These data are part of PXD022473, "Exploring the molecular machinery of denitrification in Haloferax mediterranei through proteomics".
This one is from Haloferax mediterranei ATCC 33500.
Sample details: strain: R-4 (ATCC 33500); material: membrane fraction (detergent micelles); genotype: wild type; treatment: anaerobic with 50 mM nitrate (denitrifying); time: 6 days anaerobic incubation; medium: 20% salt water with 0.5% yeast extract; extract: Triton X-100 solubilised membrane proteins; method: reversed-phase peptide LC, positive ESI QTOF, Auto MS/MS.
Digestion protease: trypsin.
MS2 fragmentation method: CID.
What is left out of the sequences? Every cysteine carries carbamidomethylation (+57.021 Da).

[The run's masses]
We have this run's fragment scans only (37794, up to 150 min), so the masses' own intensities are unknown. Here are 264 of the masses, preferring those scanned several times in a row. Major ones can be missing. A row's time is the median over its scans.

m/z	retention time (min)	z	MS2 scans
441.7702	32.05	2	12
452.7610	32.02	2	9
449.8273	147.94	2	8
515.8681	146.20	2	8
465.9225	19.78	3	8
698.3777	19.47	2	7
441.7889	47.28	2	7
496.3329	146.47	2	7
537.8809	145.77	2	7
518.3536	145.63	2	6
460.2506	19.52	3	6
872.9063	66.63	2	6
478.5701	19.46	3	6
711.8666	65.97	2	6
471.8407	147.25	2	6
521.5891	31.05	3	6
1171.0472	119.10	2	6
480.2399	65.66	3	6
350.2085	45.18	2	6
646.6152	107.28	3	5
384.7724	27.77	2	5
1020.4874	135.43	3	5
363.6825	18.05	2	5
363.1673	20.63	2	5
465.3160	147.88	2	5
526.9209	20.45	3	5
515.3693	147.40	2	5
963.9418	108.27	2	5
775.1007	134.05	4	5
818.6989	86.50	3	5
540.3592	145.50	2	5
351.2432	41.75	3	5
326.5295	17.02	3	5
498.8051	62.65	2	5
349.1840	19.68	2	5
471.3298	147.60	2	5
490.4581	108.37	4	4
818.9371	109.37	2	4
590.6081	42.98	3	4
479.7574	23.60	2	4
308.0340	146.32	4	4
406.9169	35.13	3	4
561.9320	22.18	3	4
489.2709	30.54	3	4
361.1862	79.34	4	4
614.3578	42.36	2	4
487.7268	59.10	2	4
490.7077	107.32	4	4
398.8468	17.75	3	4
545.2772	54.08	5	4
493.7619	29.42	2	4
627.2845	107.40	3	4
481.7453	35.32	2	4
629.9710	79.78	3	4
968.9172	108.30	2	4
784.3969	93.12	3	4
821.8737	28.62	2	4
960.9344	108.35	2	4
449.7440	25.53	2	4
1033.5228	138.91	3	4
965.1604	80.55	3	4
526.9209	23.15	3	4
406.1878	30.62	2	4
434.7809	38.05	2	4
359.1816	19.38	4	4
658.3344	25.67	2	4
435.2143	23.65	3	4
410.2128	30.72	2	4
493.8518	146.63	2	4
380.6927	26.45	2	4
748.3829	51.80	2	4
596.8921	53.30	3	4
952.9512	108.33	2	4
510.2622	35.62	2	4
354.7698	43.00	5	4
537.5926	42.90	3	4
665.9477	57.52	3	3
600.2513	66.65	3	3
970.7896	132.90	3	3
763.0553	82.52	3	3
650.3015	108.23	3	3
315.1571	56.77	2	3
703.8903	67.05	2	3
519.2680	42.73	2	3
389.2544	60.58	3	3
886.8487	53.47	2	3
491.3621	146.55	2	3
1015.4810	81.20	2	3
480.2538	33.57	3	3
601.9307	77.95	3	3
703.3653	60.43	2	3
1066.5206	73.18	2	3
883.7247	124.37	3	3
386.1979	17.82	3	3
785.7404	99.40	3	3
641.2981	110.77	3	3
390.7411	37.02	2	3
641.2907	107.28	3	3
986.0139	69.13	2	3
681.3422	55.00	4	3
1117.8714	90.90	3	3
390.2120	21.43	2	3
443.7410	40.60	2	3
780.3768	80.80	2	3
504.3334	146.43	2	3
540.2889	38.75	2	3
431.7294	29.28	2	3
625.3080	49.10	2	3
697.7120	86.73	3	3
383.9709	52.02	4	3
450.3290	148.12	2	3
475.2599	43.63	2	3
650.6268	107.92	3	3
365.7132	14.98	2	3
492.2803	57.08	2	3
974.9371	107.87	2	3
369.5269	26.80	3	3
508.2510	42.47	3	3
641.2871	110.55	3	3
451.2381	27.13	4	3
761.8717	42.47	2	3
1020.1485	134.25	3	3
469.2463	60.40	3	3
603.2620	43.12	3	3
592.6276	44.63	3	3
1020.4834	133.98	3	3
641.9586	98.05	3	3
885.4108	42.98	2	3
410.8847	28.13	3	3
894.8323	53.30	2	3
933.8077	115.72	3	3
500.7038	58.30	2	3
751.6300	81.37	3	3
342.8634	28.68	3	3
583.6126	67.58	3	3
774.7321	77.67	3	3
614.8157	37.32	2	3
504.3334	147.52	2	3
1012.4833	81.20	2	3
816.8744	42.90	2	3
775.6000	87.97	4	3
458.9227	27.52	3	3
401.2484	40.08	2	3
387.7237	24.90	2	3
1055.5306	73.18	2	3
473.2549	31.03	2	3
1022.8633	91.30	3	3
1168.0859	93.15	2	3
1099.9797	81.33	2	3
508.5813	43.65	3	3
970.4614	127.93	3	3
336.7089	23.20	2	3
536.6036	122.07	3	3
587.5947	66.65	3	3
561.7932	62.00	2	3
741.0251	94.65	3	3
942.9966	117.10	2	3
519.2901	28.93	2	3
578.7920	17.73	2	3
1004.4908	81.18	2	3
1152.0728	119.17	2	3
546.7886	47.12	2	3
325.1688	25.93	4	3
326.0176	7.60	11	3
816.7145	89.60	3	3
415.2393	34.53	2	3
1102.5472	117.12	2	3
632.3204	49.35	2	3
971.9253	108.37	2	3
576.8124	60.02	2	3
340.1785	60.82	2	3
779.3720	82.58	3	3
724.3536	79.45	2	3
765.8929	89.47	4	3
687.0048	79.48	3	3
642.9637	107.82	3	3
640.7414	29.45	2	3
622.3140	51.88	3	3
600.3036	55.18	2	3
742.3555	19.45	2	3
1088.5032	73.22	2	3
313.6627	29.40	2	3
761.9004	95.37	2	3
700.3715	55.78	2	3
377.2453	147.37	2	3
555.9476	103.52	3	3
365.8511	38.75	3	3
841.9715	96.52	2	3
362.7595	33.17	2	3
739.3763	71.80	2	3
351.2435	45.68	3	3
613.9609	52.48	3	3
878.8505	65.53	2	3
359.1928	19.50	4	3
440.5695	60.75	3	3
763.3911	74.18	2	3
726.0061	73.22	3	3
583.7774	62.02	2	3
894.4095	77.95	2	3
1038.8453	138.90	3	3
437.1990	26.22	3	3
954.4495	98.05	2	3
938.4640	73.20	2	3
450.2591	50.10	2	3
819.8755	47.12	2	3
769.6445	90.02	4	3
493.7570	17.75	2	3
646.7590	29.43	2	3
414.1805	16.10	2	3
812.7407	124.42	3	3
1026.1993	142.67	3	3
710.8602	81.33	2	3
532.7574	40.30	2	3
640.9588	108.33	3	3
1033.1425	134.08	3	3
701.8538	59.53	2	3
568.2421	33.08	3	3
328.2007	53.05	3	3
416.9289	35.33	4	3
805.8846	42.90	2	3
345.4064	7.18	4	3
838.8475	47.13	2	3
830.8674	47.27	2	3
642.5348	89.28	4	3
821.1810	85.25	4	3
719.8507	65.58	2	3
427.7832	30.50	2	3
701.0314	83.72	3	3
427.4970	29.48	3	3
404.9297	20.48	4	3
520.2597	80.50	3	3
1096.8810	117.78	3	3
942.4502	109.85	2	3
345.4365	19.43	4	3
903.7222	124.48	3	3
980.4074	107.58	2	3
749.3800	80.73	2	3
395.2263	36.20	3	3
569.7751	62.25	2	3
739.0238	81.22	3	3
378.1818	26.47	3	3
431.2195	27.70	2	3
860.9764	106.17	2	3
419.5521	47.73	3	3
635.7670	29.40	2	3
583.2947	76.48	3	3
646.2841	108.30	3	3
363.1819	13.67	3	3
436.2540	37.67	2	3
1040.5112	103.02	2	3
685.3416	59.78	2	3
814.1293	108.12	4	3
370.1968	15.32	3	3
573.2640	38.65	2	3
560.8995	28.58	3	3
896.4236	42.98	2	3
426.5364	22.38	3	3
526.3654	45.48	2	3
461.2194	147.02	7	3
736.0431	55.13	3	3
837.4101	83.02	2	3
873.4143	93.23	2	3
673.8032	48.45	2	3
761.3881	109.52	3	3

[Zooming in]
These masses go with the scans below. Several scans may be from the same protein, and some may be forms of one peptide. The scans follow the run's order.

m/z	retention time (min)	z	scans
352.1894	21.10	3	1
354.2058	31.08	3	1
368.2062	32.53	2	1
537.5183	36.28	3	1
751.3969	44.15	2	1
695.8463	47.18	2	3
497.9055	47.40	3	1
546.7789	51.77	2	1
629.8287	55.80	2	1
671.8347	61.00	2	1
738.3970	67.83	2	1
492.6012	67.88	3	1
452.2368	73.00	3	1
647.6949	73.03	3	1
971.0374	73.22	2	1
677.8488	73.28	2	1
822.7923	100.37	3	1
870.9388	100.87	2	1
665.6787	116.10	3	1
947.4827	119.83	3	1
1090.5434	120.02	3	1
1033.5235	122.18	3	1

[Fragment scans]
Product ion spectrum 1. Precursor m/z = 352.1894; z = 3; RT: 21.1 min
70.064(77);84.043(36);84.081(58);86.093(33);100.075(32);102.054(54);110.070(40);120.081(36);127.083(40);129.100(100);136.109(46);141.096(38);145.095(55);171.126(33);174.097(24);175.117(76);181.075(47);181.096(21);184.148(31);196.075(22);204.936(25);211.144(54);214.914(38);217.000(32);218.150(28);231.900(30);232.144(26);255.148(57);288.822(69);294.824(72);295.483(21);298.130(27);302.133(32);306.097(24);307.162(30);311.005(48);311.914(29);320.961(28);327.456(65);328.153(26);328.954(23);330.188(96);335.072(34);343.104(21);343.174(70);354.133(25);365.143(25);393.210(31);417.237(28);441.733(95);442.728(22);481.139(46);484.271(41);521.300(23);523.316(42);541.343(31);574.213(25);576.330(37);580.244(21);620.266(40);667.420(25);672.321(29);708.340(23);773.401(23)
Likeliest peptide: ATPIAHTMGR [98%]
Peak labels: 175.117 (y1 +R), 232.144 (y2 +G), 672.321 (y6), 393.210 (y7++ +I), 441.733 (y8++ +P), 294.824 (y8+++), 328.153 (y6-NH3++), 145.095 (a2), 70.064 (imm(P)), 110.070 (imm(H))

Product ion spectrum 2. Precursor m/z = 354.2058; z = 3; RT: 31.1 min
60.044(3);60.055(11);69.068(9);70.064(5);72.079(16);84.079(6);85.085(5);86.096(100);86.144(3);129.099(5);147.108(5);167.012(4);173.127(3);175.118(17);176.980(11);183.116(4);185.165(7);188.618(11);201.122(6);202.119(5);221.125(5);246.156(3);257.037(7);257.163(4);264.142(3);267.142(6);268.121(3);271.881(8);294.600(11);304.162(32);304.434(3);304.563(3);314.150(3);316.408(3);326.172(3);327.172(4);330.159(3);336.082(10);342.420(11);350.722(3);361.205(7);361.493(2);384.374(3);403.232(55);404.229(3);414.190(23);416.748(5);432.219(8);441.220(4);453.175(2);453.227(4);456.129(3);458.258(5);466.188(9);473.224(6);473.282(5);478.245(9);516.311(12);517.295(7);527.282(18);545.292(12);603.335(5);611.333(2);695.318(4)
Likeliest peptide: KSEISIVER [99%]
Peak labels: 175.118 (y1 +R), 304.162 (y2 +E), 403.232 (y3 +V), 202.119 (y3++), 516.311 (y4 +I), 603.335 (y5 +S), 458.258 (b4), 545.292 (b5 +S), 327.172 (b3-H2O), 527.282 (b5-H2O), 264.142 (b5-H2O++), 517.295 (a5), 173.127 (internal-IS-CO), 201.122 (internal-IS), 60.044 (imm(S)), 72.079 (imm(V)), 84.079 (imm(K-NH3)), 86.096 (imm(L/I))

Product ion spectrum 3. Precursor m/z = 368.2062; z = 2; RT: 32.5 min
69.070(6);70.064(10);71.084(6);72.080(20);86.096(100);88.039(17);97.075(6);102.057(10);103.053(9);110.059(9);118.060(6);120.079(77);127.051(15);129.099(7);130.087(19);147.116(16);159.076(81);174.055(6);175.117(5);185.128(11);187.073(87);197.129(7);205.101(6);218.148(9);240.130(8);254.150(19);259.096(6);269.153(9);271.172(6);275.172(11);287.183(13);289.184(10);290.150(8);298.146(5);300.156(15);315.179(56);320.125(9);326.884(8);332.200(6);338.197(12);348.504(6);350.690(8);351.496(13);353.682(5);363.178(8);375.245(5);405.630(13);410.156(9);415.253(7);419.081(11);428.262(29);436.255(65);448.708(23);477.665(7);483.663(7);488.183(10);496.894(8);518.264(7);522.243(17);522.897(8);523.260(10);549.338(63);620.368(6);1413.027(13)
Likeliest peptide: ADLAFAK [60%]
Peak labels: 147.116 (y1 +K), 218.148 (y2 +A), 436.255 (y4 +AF), 549.338 (y5 +L), 275.172 (y5++), 187.073 (b2 +AD), 300.156 (b3 +L), 518.264 (b5 +AF), 130.087 (y1-NH3), 159.076 (a2), 185.128 (internal-LA), 290.150 (internal-AFA), 332.200 (internal-LAF), 86.096 (imm(L/I)), 88.039 (imm(D)), 120.079 (imm(F))

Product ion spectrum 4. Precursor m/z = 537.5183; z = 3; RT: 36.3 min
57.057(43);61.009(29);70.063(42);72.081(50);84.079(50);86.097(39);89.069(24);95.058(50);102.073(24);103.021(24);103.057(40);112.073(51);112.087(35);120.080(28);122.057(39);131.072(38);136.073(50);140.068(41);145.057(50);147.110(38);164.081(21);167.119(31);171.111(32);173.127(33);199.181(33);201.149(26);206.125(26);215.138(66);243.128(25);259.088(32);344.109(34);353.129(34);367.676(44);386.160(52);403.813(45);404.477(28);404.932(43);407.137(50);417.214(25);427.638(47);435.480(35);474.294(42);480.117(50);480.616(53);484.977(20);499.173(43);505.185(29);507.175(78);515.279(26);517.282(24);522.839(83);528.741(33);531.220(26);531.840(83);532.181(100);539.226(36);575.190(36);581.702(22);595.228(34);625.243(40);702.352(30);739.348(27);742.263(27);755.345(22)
Likeliest peptide: unknown

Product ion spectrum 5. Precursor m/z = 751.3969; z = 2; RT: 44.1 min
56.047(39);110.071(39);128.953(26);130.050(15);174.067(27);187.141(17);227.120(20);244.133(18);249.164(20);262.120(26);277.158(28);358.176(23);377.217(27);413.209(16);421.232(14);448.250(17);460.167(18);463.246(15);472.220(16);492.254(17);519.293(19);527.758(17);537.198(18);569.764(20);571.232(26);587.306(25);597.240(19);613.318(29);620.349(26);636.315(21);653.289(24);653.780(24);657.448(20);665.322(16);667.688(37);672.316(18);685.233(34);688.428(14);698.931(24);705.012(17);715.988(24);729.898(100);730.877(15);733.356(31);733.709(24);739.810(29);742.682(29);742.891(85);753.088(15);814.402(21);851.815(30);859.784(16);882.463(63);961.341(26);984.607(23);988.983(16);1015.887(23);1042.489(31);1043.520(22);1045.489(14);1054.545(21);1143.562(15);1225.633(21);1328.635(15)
Likeliest peptide: not identified

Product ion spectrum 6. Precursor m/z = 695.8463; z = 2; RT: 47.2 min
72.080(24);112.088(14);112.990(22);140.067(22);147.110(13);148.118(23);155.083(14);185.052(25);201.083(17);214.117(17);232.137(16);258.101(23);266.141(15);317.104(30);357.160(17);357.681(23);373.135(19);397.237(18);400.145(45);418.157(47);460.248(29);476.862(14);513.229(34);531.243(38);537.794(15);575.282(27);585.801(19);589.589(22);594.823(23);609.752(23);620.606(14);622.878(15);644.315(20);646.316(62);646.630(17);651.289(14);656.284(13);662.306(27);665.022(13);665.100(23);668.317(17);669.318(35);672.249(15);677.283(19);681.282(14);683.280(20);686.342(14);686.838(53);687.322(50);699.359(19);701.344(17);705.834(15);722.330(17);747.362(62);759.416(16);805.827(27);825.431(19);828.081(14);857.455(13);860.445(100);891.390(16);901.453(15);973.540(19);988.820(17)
Likeliest peptide: DSGGTILTADEVGR [99%]
Peak labels: 232.137 (y2 +GR), 460.248 (y4 +EV), 575.282 (y5 +D), 646.316 (y6 +A), 747.362 (y7 +T), 860.445 (y8 +L), 973.540 (y9 +I), 537.794 (y10++ +T), 594.823 (y12++ +GG), 317.104 (b4), 418.157 (b5 +T), 531.243 (b6 +I), 644.315 (b7 +L), 585.801 (y12-H2O++), 400.145 (b5-H2O), 513.229 (b6-H2O), 686.838 (precursor-H2O++), 687.322 (precursor-NH3++), 72.080 (imm(V)), 112.088 (imm(R-NH3))

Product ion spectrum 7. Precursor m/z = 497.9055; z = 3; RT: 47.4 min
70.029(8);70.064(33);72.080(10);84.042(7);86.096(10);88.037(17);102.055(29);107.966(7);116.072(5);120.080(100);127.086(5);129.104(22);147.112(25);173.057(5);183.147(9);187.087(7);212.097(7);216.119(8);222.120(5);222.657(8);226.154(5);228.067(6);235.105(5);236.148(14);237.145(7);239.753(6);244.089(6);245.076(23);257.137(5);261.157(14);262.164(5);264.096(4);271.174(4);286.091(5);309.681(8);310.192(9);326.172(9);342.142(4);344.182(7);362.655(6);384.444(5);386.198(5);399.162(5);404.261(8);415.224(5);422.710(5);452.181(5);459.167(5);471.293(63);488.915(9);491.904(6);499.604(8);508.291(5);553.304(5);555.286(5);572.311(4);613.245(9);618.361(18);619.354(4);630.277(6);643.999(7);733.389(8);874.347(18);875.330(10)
Likeliest peptide: not identified

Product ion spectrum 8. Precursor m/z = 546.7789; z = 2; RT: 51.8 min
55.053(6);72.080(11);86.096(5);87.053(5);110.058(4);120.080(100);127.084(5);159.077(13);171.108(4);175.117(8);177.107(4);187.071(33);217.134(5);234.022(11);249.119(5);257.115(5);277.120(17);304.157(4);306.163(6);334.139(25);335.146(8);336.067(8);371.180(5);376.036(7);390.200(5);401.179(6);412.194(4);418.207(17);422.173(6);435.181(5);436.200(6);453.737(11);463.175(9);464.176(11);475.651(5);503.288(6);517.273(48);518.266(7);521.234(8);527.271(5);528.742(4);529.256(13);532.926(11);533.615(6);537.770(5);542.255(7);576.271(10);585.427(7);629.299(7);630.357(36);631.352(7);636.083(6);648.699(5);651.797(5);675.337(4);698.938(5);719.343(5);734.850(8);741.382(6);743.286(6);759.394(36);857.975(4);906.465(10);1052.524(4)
Likeliest peptide: DAFEIVNER [90%]
Peak labels: 175.117 (y1 +R), 304.157 (y2 +E), 418.207 (y3 +N), 517.273 (y4 +V), 630.357 (y5 +I), 759.394 (y6 +E), 906.465 (y7 +F), 453.737 (y7++), 187.071 (b2 +DA), 334.139 (b3 +F), 463.175 (b4 +E), 576.271 (b5 +I), 675.337 (b6 +V), 401.179 (y3-NH3), 741.382 (y6-H2O), 159.077 (a2), 537.770 (precursor-H2O++), 277.120 (internal-FE), 390.200 (internal-FEI), 72.080 (imm(V)), 86.096 (imm(L/I)), 120.080 (imm(F))

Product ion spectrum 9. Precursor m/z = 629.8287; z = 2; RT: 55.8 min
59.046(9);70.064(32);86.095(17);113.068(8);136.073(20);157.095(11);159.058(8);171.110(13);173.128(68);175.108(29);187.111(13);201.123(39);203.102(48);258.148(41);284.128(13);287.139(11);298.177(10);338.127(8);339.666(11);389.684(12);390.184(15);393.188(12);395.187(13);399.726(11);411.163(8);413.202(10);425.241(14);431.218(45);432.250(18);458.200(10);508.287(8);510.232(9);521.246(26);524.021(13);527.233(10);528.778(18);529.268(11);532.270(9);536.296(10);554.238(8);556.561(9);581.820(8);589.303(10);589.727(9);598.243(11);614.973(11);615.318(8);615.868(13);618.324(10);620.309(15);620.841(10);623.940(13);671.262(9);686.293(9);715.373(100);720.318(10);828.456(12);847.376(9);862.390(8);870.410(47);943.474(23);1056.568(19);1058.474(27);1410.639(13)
Likeliest peptide: TTIDLPADVSAR [90%]
Peak labels: 432.250 (y4), 618.324 (y6 +AD), 715.373 (y7 +P), 828.456 (y8 +L), 943.474 (y9 +D), 1056.568 (y10 +I), 528.778 (y10++), 203.102 (b2 +TT), 431.218 (b4 +ID), 529.268 (y5-H2O), 298.177 (b3-H2O), 413.202 (b4-H2O), 175.108 (a2), 620.841 (precursor-H2O++), 70.064 (imm(P)), 86.095 (imm(L/I))
Probably co-isolated: SLGMSYVQSMR [z=2] - 201.123 (b2), 393.188 (y3), 521.246 (y4), 870.410 (y7), 1058.474 (y9)

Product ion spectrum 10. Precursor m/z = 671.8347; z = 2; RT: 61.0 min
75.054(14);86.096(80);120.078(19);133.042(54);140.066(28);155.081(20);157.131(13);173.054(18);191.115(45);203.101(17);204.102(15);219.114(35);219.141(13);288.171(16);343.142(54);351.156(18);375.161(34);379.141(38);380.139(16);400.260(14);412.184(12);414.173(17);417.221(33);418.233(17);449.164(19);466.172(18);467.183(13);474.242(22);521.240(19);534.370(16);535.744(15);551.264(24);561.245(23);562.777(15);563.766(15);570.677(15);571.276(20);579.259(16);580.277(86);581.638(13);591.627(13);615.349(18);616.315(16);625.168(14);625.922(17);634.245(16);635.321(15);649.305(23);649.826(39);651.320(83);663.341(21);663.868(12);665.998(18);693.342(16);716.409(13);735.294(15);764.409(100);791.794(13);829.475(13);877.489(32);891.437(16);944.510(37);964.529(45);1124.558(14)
Likeliest peptide: unassigned

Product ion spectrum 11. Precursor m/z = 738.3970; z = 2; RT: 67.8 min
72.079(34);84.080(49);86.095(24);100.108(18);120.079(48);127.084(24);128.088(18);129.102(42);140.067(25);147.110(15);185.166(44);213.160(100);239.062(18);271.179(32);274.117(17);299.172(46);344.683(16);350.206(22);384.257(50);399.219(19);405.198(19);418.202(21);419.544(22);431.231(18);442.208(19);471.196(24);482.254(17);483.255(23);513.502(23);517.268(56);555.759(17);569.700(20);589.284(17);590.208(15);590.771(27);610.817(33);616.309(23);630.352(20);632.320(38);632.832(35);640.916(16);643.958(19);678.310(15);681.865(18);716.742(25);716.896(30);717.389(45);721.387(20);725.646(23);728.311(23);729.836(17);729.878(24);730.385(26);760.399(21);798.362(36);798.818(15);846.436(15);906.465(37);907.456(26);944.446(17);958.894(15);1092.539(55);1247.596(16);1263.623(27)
Against scan 8, the neutral mass is about 383.24 Da heavier. Shared peaks include scan 8's y3, y4, y5 and y7. Shifted by that mass: scan 8's b3 to 717.389 (b6 here).
Likeliest peptide: IVK[+43.0058]DAFEIVNER [90%]
Peak labels: 418.202 (y3 +NER), 517.268 (y4 +V), 630.352 (y5 +I), 906.465 (y7 +FE), 1092.539 (y9 +DA), 1263.623 (y10 +K[+43.0058]), 632.320 (y10++), 681.865 (y11++ +V), 213.160 (b2 +IV), 384.257 (b3 +K[+43.0058]), 717.389 (b6 +DAF), 846.436 (b7 +E), 482.254 (b4-NH3), 185.166 (a2), 729.878 (precursor-NH3++), 72.079 (imm(V)), 86.095 (imm(L/I)), 120.079 (imm(F)), 730.385 (precursor-NH3++ M+1)

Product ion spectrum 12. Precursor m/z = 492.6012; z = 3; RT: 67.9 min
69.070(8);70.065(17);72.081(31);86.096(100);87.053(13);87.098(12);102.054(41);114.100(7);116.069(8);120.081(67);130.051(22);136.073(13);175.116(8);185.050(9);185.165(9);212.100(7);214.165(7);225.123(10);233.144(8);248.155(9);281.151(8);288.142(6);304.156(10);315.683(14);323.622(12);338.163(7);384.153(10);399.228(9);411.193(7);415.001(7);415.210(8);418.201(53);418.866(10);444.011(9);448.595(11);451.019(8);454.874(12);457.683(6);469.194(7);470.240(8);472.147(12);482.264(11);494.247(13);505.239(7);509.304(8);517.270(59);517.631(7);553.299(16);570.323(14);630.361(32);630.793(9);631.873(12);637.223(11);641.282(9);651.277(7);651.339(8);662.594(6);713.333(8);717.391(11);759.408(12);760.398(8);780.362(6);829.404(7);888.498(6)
Likeliest peptide: IVK[+43.0058]DAFEIVNER [45%]; [+43.0058]-IVKDAFEIVNER [40%]
The fragments leave the site open.
Peak labels (first sequence): 175.116 (y1 +R), 304.156 (y2 +E), 418.201 (y3 +N), 517.270 (y4 +V), 630.361 (y5 +I), 315.683 (y5++), 759.408 (y6 +E), 570.323 (b5), 717.391 (b6 +F), 651.339 (b11++), 482.264 (b4-NH3), 553.299 (b5-NH3), 829.404 (b7-NH3), 415.210 (b7-NH3++), 185.165 (a2), 505.239 (internal-K[+43.0058]DAF), 72.081 (imm(V)), 86.096 (imm(L/I)), 102.054 (imm(E)), 120.081 (imm(F)), 87.098 (imm(L/I) M+1)

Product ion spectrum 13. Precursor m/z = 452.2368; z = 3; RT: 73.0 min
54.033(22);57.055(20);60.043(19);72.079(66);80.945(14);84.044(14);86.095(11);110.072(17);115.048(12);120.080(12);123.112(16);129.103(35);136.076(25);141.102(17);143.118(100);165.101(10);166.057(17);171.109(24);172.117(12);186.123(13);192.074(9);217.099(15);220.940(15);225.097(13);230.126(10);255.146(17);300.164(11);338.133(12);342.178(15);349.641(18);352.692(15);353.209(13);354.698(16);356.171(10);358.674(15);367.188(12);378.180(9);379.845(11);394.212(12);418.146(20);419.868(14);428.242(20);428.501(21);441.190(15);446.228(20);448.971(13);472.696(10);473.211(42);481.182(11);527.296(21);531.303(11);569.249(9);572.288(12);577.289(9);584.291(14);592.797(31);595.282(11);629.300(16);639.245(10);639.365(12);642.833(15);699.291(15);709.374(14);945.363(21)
Likeliest peptide: AVAHFLSGVMSHV [99%]
Peak labels: 255.146 (y2 +HV), 342.178 (y3 +S), 572.288 (y5 +VM), 629.300 (y6 +G), 358.674 (y7++ +S), 592.797 (y11++), 639.365 (b6), 354.698 (b7-H2O++), 143.118 (a2), 446.228 (precursor-H2O+++), 356.171 (internal-AHF), 72.079 (imm(V)), 86.095 (imm(L/I)), 110.072 (imm(H)), 120.080 (imm(F))

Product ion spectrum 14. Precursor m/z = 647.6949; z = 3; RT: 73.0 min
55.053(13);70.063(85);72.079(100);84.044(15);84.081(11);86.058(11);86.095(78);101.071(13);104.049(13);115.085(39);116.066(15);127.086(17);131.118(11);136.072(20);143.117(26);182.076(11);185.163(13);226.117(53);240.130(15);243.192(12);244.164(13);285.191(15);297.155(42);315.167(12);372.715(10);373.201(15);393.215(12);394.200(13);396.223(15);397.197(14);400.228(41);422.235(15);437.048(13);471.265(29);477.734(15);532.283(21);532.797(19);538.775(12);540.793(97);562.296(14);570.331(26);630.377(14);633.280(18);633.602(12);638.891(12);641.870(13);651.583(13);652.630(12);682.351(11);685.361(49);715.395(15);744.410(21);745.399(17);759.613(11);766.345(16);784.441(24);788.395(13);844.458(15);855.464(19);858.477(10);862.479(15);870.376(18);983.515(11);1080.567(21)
Likeliest peptide: LK[+43.0058]YGGISVPQAVDVAPQR [80%]; [+43.0058]-LKYGGISVPQAVDVAPQR [5%]
The fragments leave the site open.
Peak labels (first sequence): 400.228 (y3 +PQR), 471.265 (y4 +A), 570.331 (y5 +V), 685.361 (y6 +D), 784.441 (y7 +V), 855.464 (y8 +A), 983.515 (y9 +Q), 1080.567 (y10 +P), 540.793 (y10++), 285.191 (b2 +LK[+43.0058]), 562.296 (b5 +YGG), 532.283 (y10-NH3++), 744.410 (b7-H2O), 745.399 (b7-NH3), 373.201 (b7-NH3++), 844.458 (b8-NH3), 422.235 (b8-H2O++), 226.117 (internal-PQ), 297.155 (internal-PQA), 315.167 (internal-GGIS), 396.223 (internal-VPQA), 70.063 (imm(P)), 72.079 (imm(V)), 84.044 (imm(Q-NH3)), 86.095 (imm(L/I)), 101.071 (imm(Q))

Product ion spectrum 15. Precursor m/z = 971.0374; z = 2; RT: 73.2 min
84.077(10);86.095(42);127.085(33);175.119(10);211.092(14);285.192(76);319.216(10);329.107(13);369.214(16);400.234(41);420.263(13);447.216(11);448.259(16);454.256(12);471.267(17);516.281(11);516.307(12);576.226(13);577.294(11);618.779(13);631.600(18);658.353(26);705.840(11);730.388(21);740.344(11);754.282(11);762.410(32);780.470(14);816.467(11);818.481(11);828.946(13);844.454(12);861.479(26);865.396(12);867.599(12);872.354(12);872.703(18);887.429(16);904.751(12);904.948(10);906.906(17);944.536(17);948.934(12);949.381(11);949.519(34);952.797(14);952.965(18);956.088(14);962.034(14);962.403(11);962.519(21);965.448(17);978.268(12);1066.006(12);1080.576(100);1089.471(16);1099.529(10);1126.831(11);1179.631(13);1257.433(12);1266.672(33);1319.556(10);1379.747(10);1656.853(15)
Likeliest peptide: LK[+43.0058]YGGISVPQAVDVAPQR [75%]; [+43.0058]-LKYGGISVPQAVDVAPQR [15%]
The fragments leave the site open.
Peak labels (first sequence): 175.119 (y1 +R), 400.234 (y3 +PQ), 471.267 (y4 +A), 1080.576 (y10), 1179.631 (y11 +V), 1266.672 (y12 +S), 1379.747 (y13 +I), 1656.853 (y16 +YGG), 828.946 (y16++), 285.192 (b2 +LK[+43.0058]), 448.259 (b3 +Y), 762.410 (b7), 861.479 (b8 +V), 658.353 (b6-NH3), 844.454 (b8-NH3), 420.263 (a3), 962.034 (precursor-H2O++), 962.519 (precursor-NH3++), 86.095 (imm(L/I))

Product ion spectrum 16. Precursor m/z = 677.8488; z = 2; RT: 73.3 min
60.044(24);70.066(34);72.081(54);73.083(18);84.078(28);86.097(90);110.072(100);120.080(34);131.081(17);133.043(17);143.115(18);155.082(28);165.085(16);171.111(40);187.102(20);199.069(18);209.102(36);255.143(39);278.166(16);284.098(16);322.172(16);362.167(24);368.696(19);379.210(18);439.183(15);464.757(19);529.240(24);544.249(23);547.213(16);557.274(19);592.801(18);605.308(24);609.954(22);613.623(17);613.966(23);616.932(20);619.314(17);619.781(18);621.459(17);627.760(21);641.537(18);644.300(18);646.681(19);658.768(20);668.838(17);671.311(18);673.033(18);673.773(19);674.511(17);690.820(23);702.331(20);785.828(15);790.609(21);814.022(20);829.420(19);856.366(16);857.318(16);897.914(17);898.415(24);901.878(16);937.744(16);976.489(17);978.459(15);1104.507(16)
Likeliest peptide: AVAHFLSGVMSHV [99%]
Peak labels: 255.143 (y2 +HV), 829.420 (y8), 976.489 (y9 +F), 557.274 (y10++ +H), 592.801 (y11++ +A), 171.111 (b2 +AV), 379.210 (b4 +AH), 619.314 (b12++), 143.115 (a2), 668.838 (precursor-H2O++), 60.044 (imm(S)), 72.081 (imm(V)), 86.097 (imm(L/I)), 110.072 (imm(H)), 120.080 (imm(F))

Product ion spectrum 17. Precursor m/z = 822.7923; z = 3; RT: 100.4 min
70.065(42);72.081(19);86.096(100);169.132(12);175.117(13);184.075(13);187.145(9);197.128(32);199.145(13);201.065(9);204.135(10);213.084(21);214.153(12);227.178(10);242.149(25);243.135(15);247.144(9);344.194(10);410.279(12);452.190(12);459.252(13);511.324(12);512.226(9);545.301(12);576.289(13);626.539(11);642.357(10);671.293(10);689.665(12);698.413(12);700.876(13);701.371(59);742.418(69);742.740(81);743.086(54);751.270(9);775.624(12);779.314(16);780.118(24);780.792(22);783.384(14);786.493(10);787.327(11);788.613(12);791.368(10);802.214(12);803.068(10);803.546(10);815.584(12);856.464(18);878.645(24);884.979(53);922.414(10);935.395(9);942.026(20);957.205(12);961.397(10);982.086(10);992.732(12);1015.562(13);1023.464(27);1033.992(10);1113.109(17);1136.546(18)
Likeliest peptide: GALPVFLGGDNSLTVANVKPLLDR [60%]
Peak labels: 175.117 (y1 +R), 856.464 (y16++), 884.979 (y17++ +G), 1113.109 (y21++), 242.149 (b3 +GAL), 698.413 (b7), 214.153 (a3), 344.194 (internal-PVF), 70.065 (imm(P)), 72.081 (imm(V)), 86.096 (imm(L/I))

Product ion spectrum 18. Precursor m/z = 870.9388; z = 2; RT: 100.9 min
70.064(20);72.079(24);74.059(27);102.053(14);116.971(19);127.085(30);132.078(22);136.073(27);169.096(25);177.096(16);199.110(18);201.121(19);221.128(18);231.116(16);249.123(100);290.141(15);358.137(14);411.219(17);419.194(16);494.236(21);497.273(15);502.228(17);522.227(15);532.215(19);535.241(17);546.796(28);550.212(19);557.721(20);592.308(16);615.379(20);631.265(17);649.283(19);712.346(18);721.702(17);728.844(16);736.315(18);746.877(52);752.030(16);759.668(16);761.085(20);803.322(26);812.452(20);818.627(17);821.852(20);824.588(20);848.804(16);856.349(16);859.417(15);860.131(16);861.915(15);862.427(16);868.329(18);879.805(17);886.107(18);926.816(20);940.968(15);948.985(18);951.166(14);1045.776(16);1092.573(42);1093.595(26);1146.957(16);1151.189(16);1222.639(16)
Likeliest peptide: TFVGDEPIGLFAGFDR [90%]
Peak labels: 290.141 (y2 +DR), 494.236 (y4 +GF), 712.346 (y6 +FA), 1092.573 (y10), 546.796 (y10++), 746.877 (y14++), 249.123 (b2 +TF), 649.283 (b6), 859.417 (b8 +PI), 231.116 (b2-H2O), 502.228 (b5-H2O), 631.265 (b6-H2O), 74.059 (a1), 221.128 (a2), 861.915 (precursor-H2O++), 862.427 (precursor-NH3++), 419.194 (internal-FVGD), 70.064 (imm(P)), 72.079 (imm(V))

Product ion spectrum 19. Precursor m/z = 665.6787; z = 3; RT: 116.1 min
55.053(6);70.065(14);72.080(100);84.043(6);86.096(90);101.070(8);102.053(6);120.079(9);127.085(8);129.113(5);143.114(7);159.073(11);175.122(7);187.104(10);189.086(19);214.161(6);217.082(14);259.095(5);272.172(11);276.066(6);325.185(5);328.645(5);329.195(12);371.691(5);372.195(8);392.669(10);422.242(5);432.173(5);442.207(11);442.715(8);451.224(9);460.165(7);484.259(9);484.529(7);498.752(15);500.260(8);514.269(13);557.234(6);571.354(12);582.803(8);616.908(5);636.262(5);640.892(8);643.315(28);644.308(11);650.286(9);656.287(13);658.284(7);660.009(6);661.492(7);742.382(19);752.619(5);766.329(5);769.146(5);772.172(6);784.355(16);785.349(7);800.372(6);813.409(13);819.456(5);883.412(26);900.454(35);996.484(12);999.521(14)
Likeliest peptide: SEENPVQVLVSAVENAGPR [99%]
Peak labels: 175.122 (y1 +R), 272.172 (y2 +P), 329.195 (y3 +G), 514.269 (y5 +NA), 643.315 (y6 +E), 742.382 (y7 +V), 371.691 (y7++), 813.409 (y8 +A), 900.454 (y9 +S), 999.521 (y10 +V), 500.260 (y10++), 217.082 (b2 +SE), 460.165 (b4 +EN), 656.287 (b6 +PV), 784.355 (b7 +Q), 883.412 (b8 +V), 996.484 (b9 +L), 766.329 (b7-H2O), 189.086 (a2), 432.173 (a4), 660.009 (precursor-NH3+++), 325.185 (internal-PVQ), 70.065 (imm(P)), 72.080 (imm(V)), 86.096 (imm(L/I)), 101.070 (imm(Q)), 102.053 (imm(E)), 129.113 (imm(R))

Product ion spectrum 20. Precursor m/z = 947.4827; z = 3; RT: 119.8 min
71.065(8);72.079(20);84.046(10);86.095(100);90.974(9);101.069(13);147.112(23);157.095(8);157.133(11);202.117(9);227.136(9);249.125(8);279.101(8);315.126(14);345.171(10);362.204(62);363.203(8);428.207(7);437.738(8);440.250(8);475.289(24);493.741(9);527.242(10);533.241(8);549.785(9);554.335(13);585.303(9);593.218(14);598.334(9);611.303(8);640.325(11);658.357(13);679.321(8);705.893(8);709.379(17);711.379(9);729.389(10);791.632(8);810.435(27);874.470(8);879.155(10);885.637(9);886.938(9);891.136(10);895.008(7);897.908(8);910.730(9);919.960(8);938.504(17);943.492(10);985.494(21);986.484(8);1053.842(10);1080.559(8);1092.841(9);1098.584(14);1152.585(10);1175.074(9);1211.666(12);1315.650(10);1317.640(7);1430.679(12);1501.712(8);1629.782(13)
Likeliest peptide: TTAAEALAQQLIGAADYDVQTYAISQK [99%]
Peak labels: 147.112 (y1 +K), 362.204 (y3 +SQ), 475.289 (y4 +I), 709.379 (y6 +YA), 810.435 (y7 +T), 938.504 (y8 +Q), 1152.585 (y10 +DV), 1315.650 (y11 +Y), 1430.679 (y12 +D), 1501.712 (y13 +A), 1629.782 (y15 +GA), 345.171 (b4), 729.389 (b8), 985.494 (b10 +QQ), 1098.584 (b11 +L), 1211.666 (b12 +I), 919.960 (y17-NH3++), 527.242 (b6-H2O), 640.325 (b7-H2O), 711.379 (b8-H2O), 1080.559 (b11-H2O), 72.079 (imm(V)), 86.095 (imm(L/I))

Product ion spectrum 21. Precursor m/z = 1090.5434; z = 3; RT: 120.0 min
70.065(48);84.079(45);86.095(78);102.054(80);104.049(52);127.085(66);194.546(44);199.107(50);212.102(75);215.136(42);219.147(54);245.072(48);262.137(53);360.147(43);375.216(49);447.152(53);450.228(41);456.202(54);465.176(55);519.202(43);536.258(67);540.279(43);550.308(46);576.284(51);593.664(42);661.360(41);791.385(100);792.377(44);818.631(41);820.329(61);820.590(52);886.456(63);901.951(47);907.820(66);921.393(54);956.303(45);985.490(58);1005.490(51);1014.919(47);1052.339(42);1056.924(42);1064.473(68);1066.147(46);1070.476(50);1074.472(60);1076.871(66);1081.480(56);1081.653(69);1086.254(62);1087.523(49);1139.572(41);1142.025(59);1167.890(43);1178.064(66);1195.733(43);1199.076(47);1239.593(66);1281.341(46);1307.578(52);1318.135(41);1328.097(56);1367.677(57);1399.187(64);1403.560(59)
Likeliest peptide: TTAAEALAQQLIGAADYDVQTYAISQKEEK[+43.0058] [40%]
Peak labels: 791.385 (y6), 1367.677 (y11), 985.490 (b10), 886.456 (y7-H2O), 456.202 (b5-H2O), 84.079 (imm(K-NH3)), 86.095 (imm(L/I)), 102.054 (imm(E))

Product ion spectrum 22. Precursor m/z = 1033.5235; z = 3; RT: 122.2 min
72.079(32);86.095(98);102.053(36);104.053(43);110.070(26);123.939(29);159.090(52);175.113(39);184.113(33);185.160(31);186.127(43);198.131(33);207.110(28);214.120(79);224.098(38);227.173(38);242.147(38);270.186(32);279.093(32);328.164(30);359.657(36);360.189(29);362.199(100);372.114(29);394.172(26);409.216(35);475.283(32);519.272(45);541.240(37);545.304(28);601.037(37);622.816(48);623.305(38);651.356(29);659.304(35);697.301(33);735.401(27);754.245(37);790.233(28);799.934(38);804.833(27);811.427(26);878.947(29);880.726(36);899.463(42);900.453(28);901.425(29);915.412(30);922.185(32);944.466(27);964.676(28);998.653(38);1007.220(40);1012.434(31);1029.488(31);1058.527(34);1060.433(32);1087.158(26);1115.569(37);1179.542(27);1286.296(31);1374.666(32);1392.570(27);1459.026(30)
Likeliest peptide: no reliable match

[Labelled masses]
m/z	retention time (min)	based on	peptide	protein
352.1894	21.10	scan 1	ATPIAHTMGR	rps7
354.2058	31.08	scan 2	KSEISIVER	rps7
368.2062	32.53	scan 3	ADLAFAK (uncertain)	Uncharacterized protein (A0A4P8P512), if the peptide is right
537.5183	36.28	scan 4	unknown	-
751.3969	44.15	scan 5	unknown	-
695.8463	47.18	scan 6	DSGGTILTADEVGR	hutG
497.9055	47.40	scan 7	unknown	-
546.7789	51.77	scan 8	DAFEIVNER	rps7
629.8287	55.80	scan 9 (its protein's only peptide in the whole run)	TTIDLPADVSAR	DUF4129 domain-containing protein (I3R6Q9) (rests on one peptide)
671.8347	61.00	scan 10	unknown	-
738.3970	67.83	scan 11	IVK[+43.0058]DAFEIVNER	rps7
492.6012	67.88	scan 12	IVK[+43.0058]DAFEIVNER (site uncertain)	rps7
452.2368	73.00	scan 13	AVAHFLSGVMSHV	hutG
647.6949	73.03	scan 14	LK[+43.0058]YGGISVPQAVDVAPQR (site uncertain)	rps7
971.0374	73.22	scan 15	LK[+43.0058]YGGISVPQAVDVAPQR (site uncertain)	rps7
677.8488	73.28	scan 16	AVAHFLSGVMSHV	hutG
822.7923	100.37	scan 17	GALPVFLGGDNSLTVANVKPLLDR (uncertain)	hutG, if the peptide is right
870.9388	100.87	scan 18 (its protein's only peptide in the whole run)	TFVGDEPIGLFAGFDR	Uncharacterized protein (I3R8M0) (rests on one peptide)
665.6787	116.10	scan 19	SEENPVQVLVSAVENAGPR	rps7
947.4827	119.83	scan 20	TTAAEALAQQLIGAADYDVQTYAISQK	rps7
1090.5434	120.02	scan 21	TTAAEALAQQLIGAADYDVQTYAISQKEEK[+43.0058] (only a guess)	rps7, if the peptide is right
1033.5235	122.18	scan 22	unknown	-

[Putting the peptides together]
- Scans 1, 2, 8, 11, 12, 14, 15, 19 and 20: 7 peptides of Small ribosomal subunit protein uS7 (rps7, I3R1G8). These scans cover residues 46-55, 63-71, 92-122, 128-145 and 167-193 of its 204 residues. Scan 21 may belong here too.
- Scans 6, 13 and 16: 2 peptides of Formimidoylglutamase (hutG, I3RB41). These scans cover residues 197-210 and 297-309 of its 309 residues. Scan 17 may belong here too.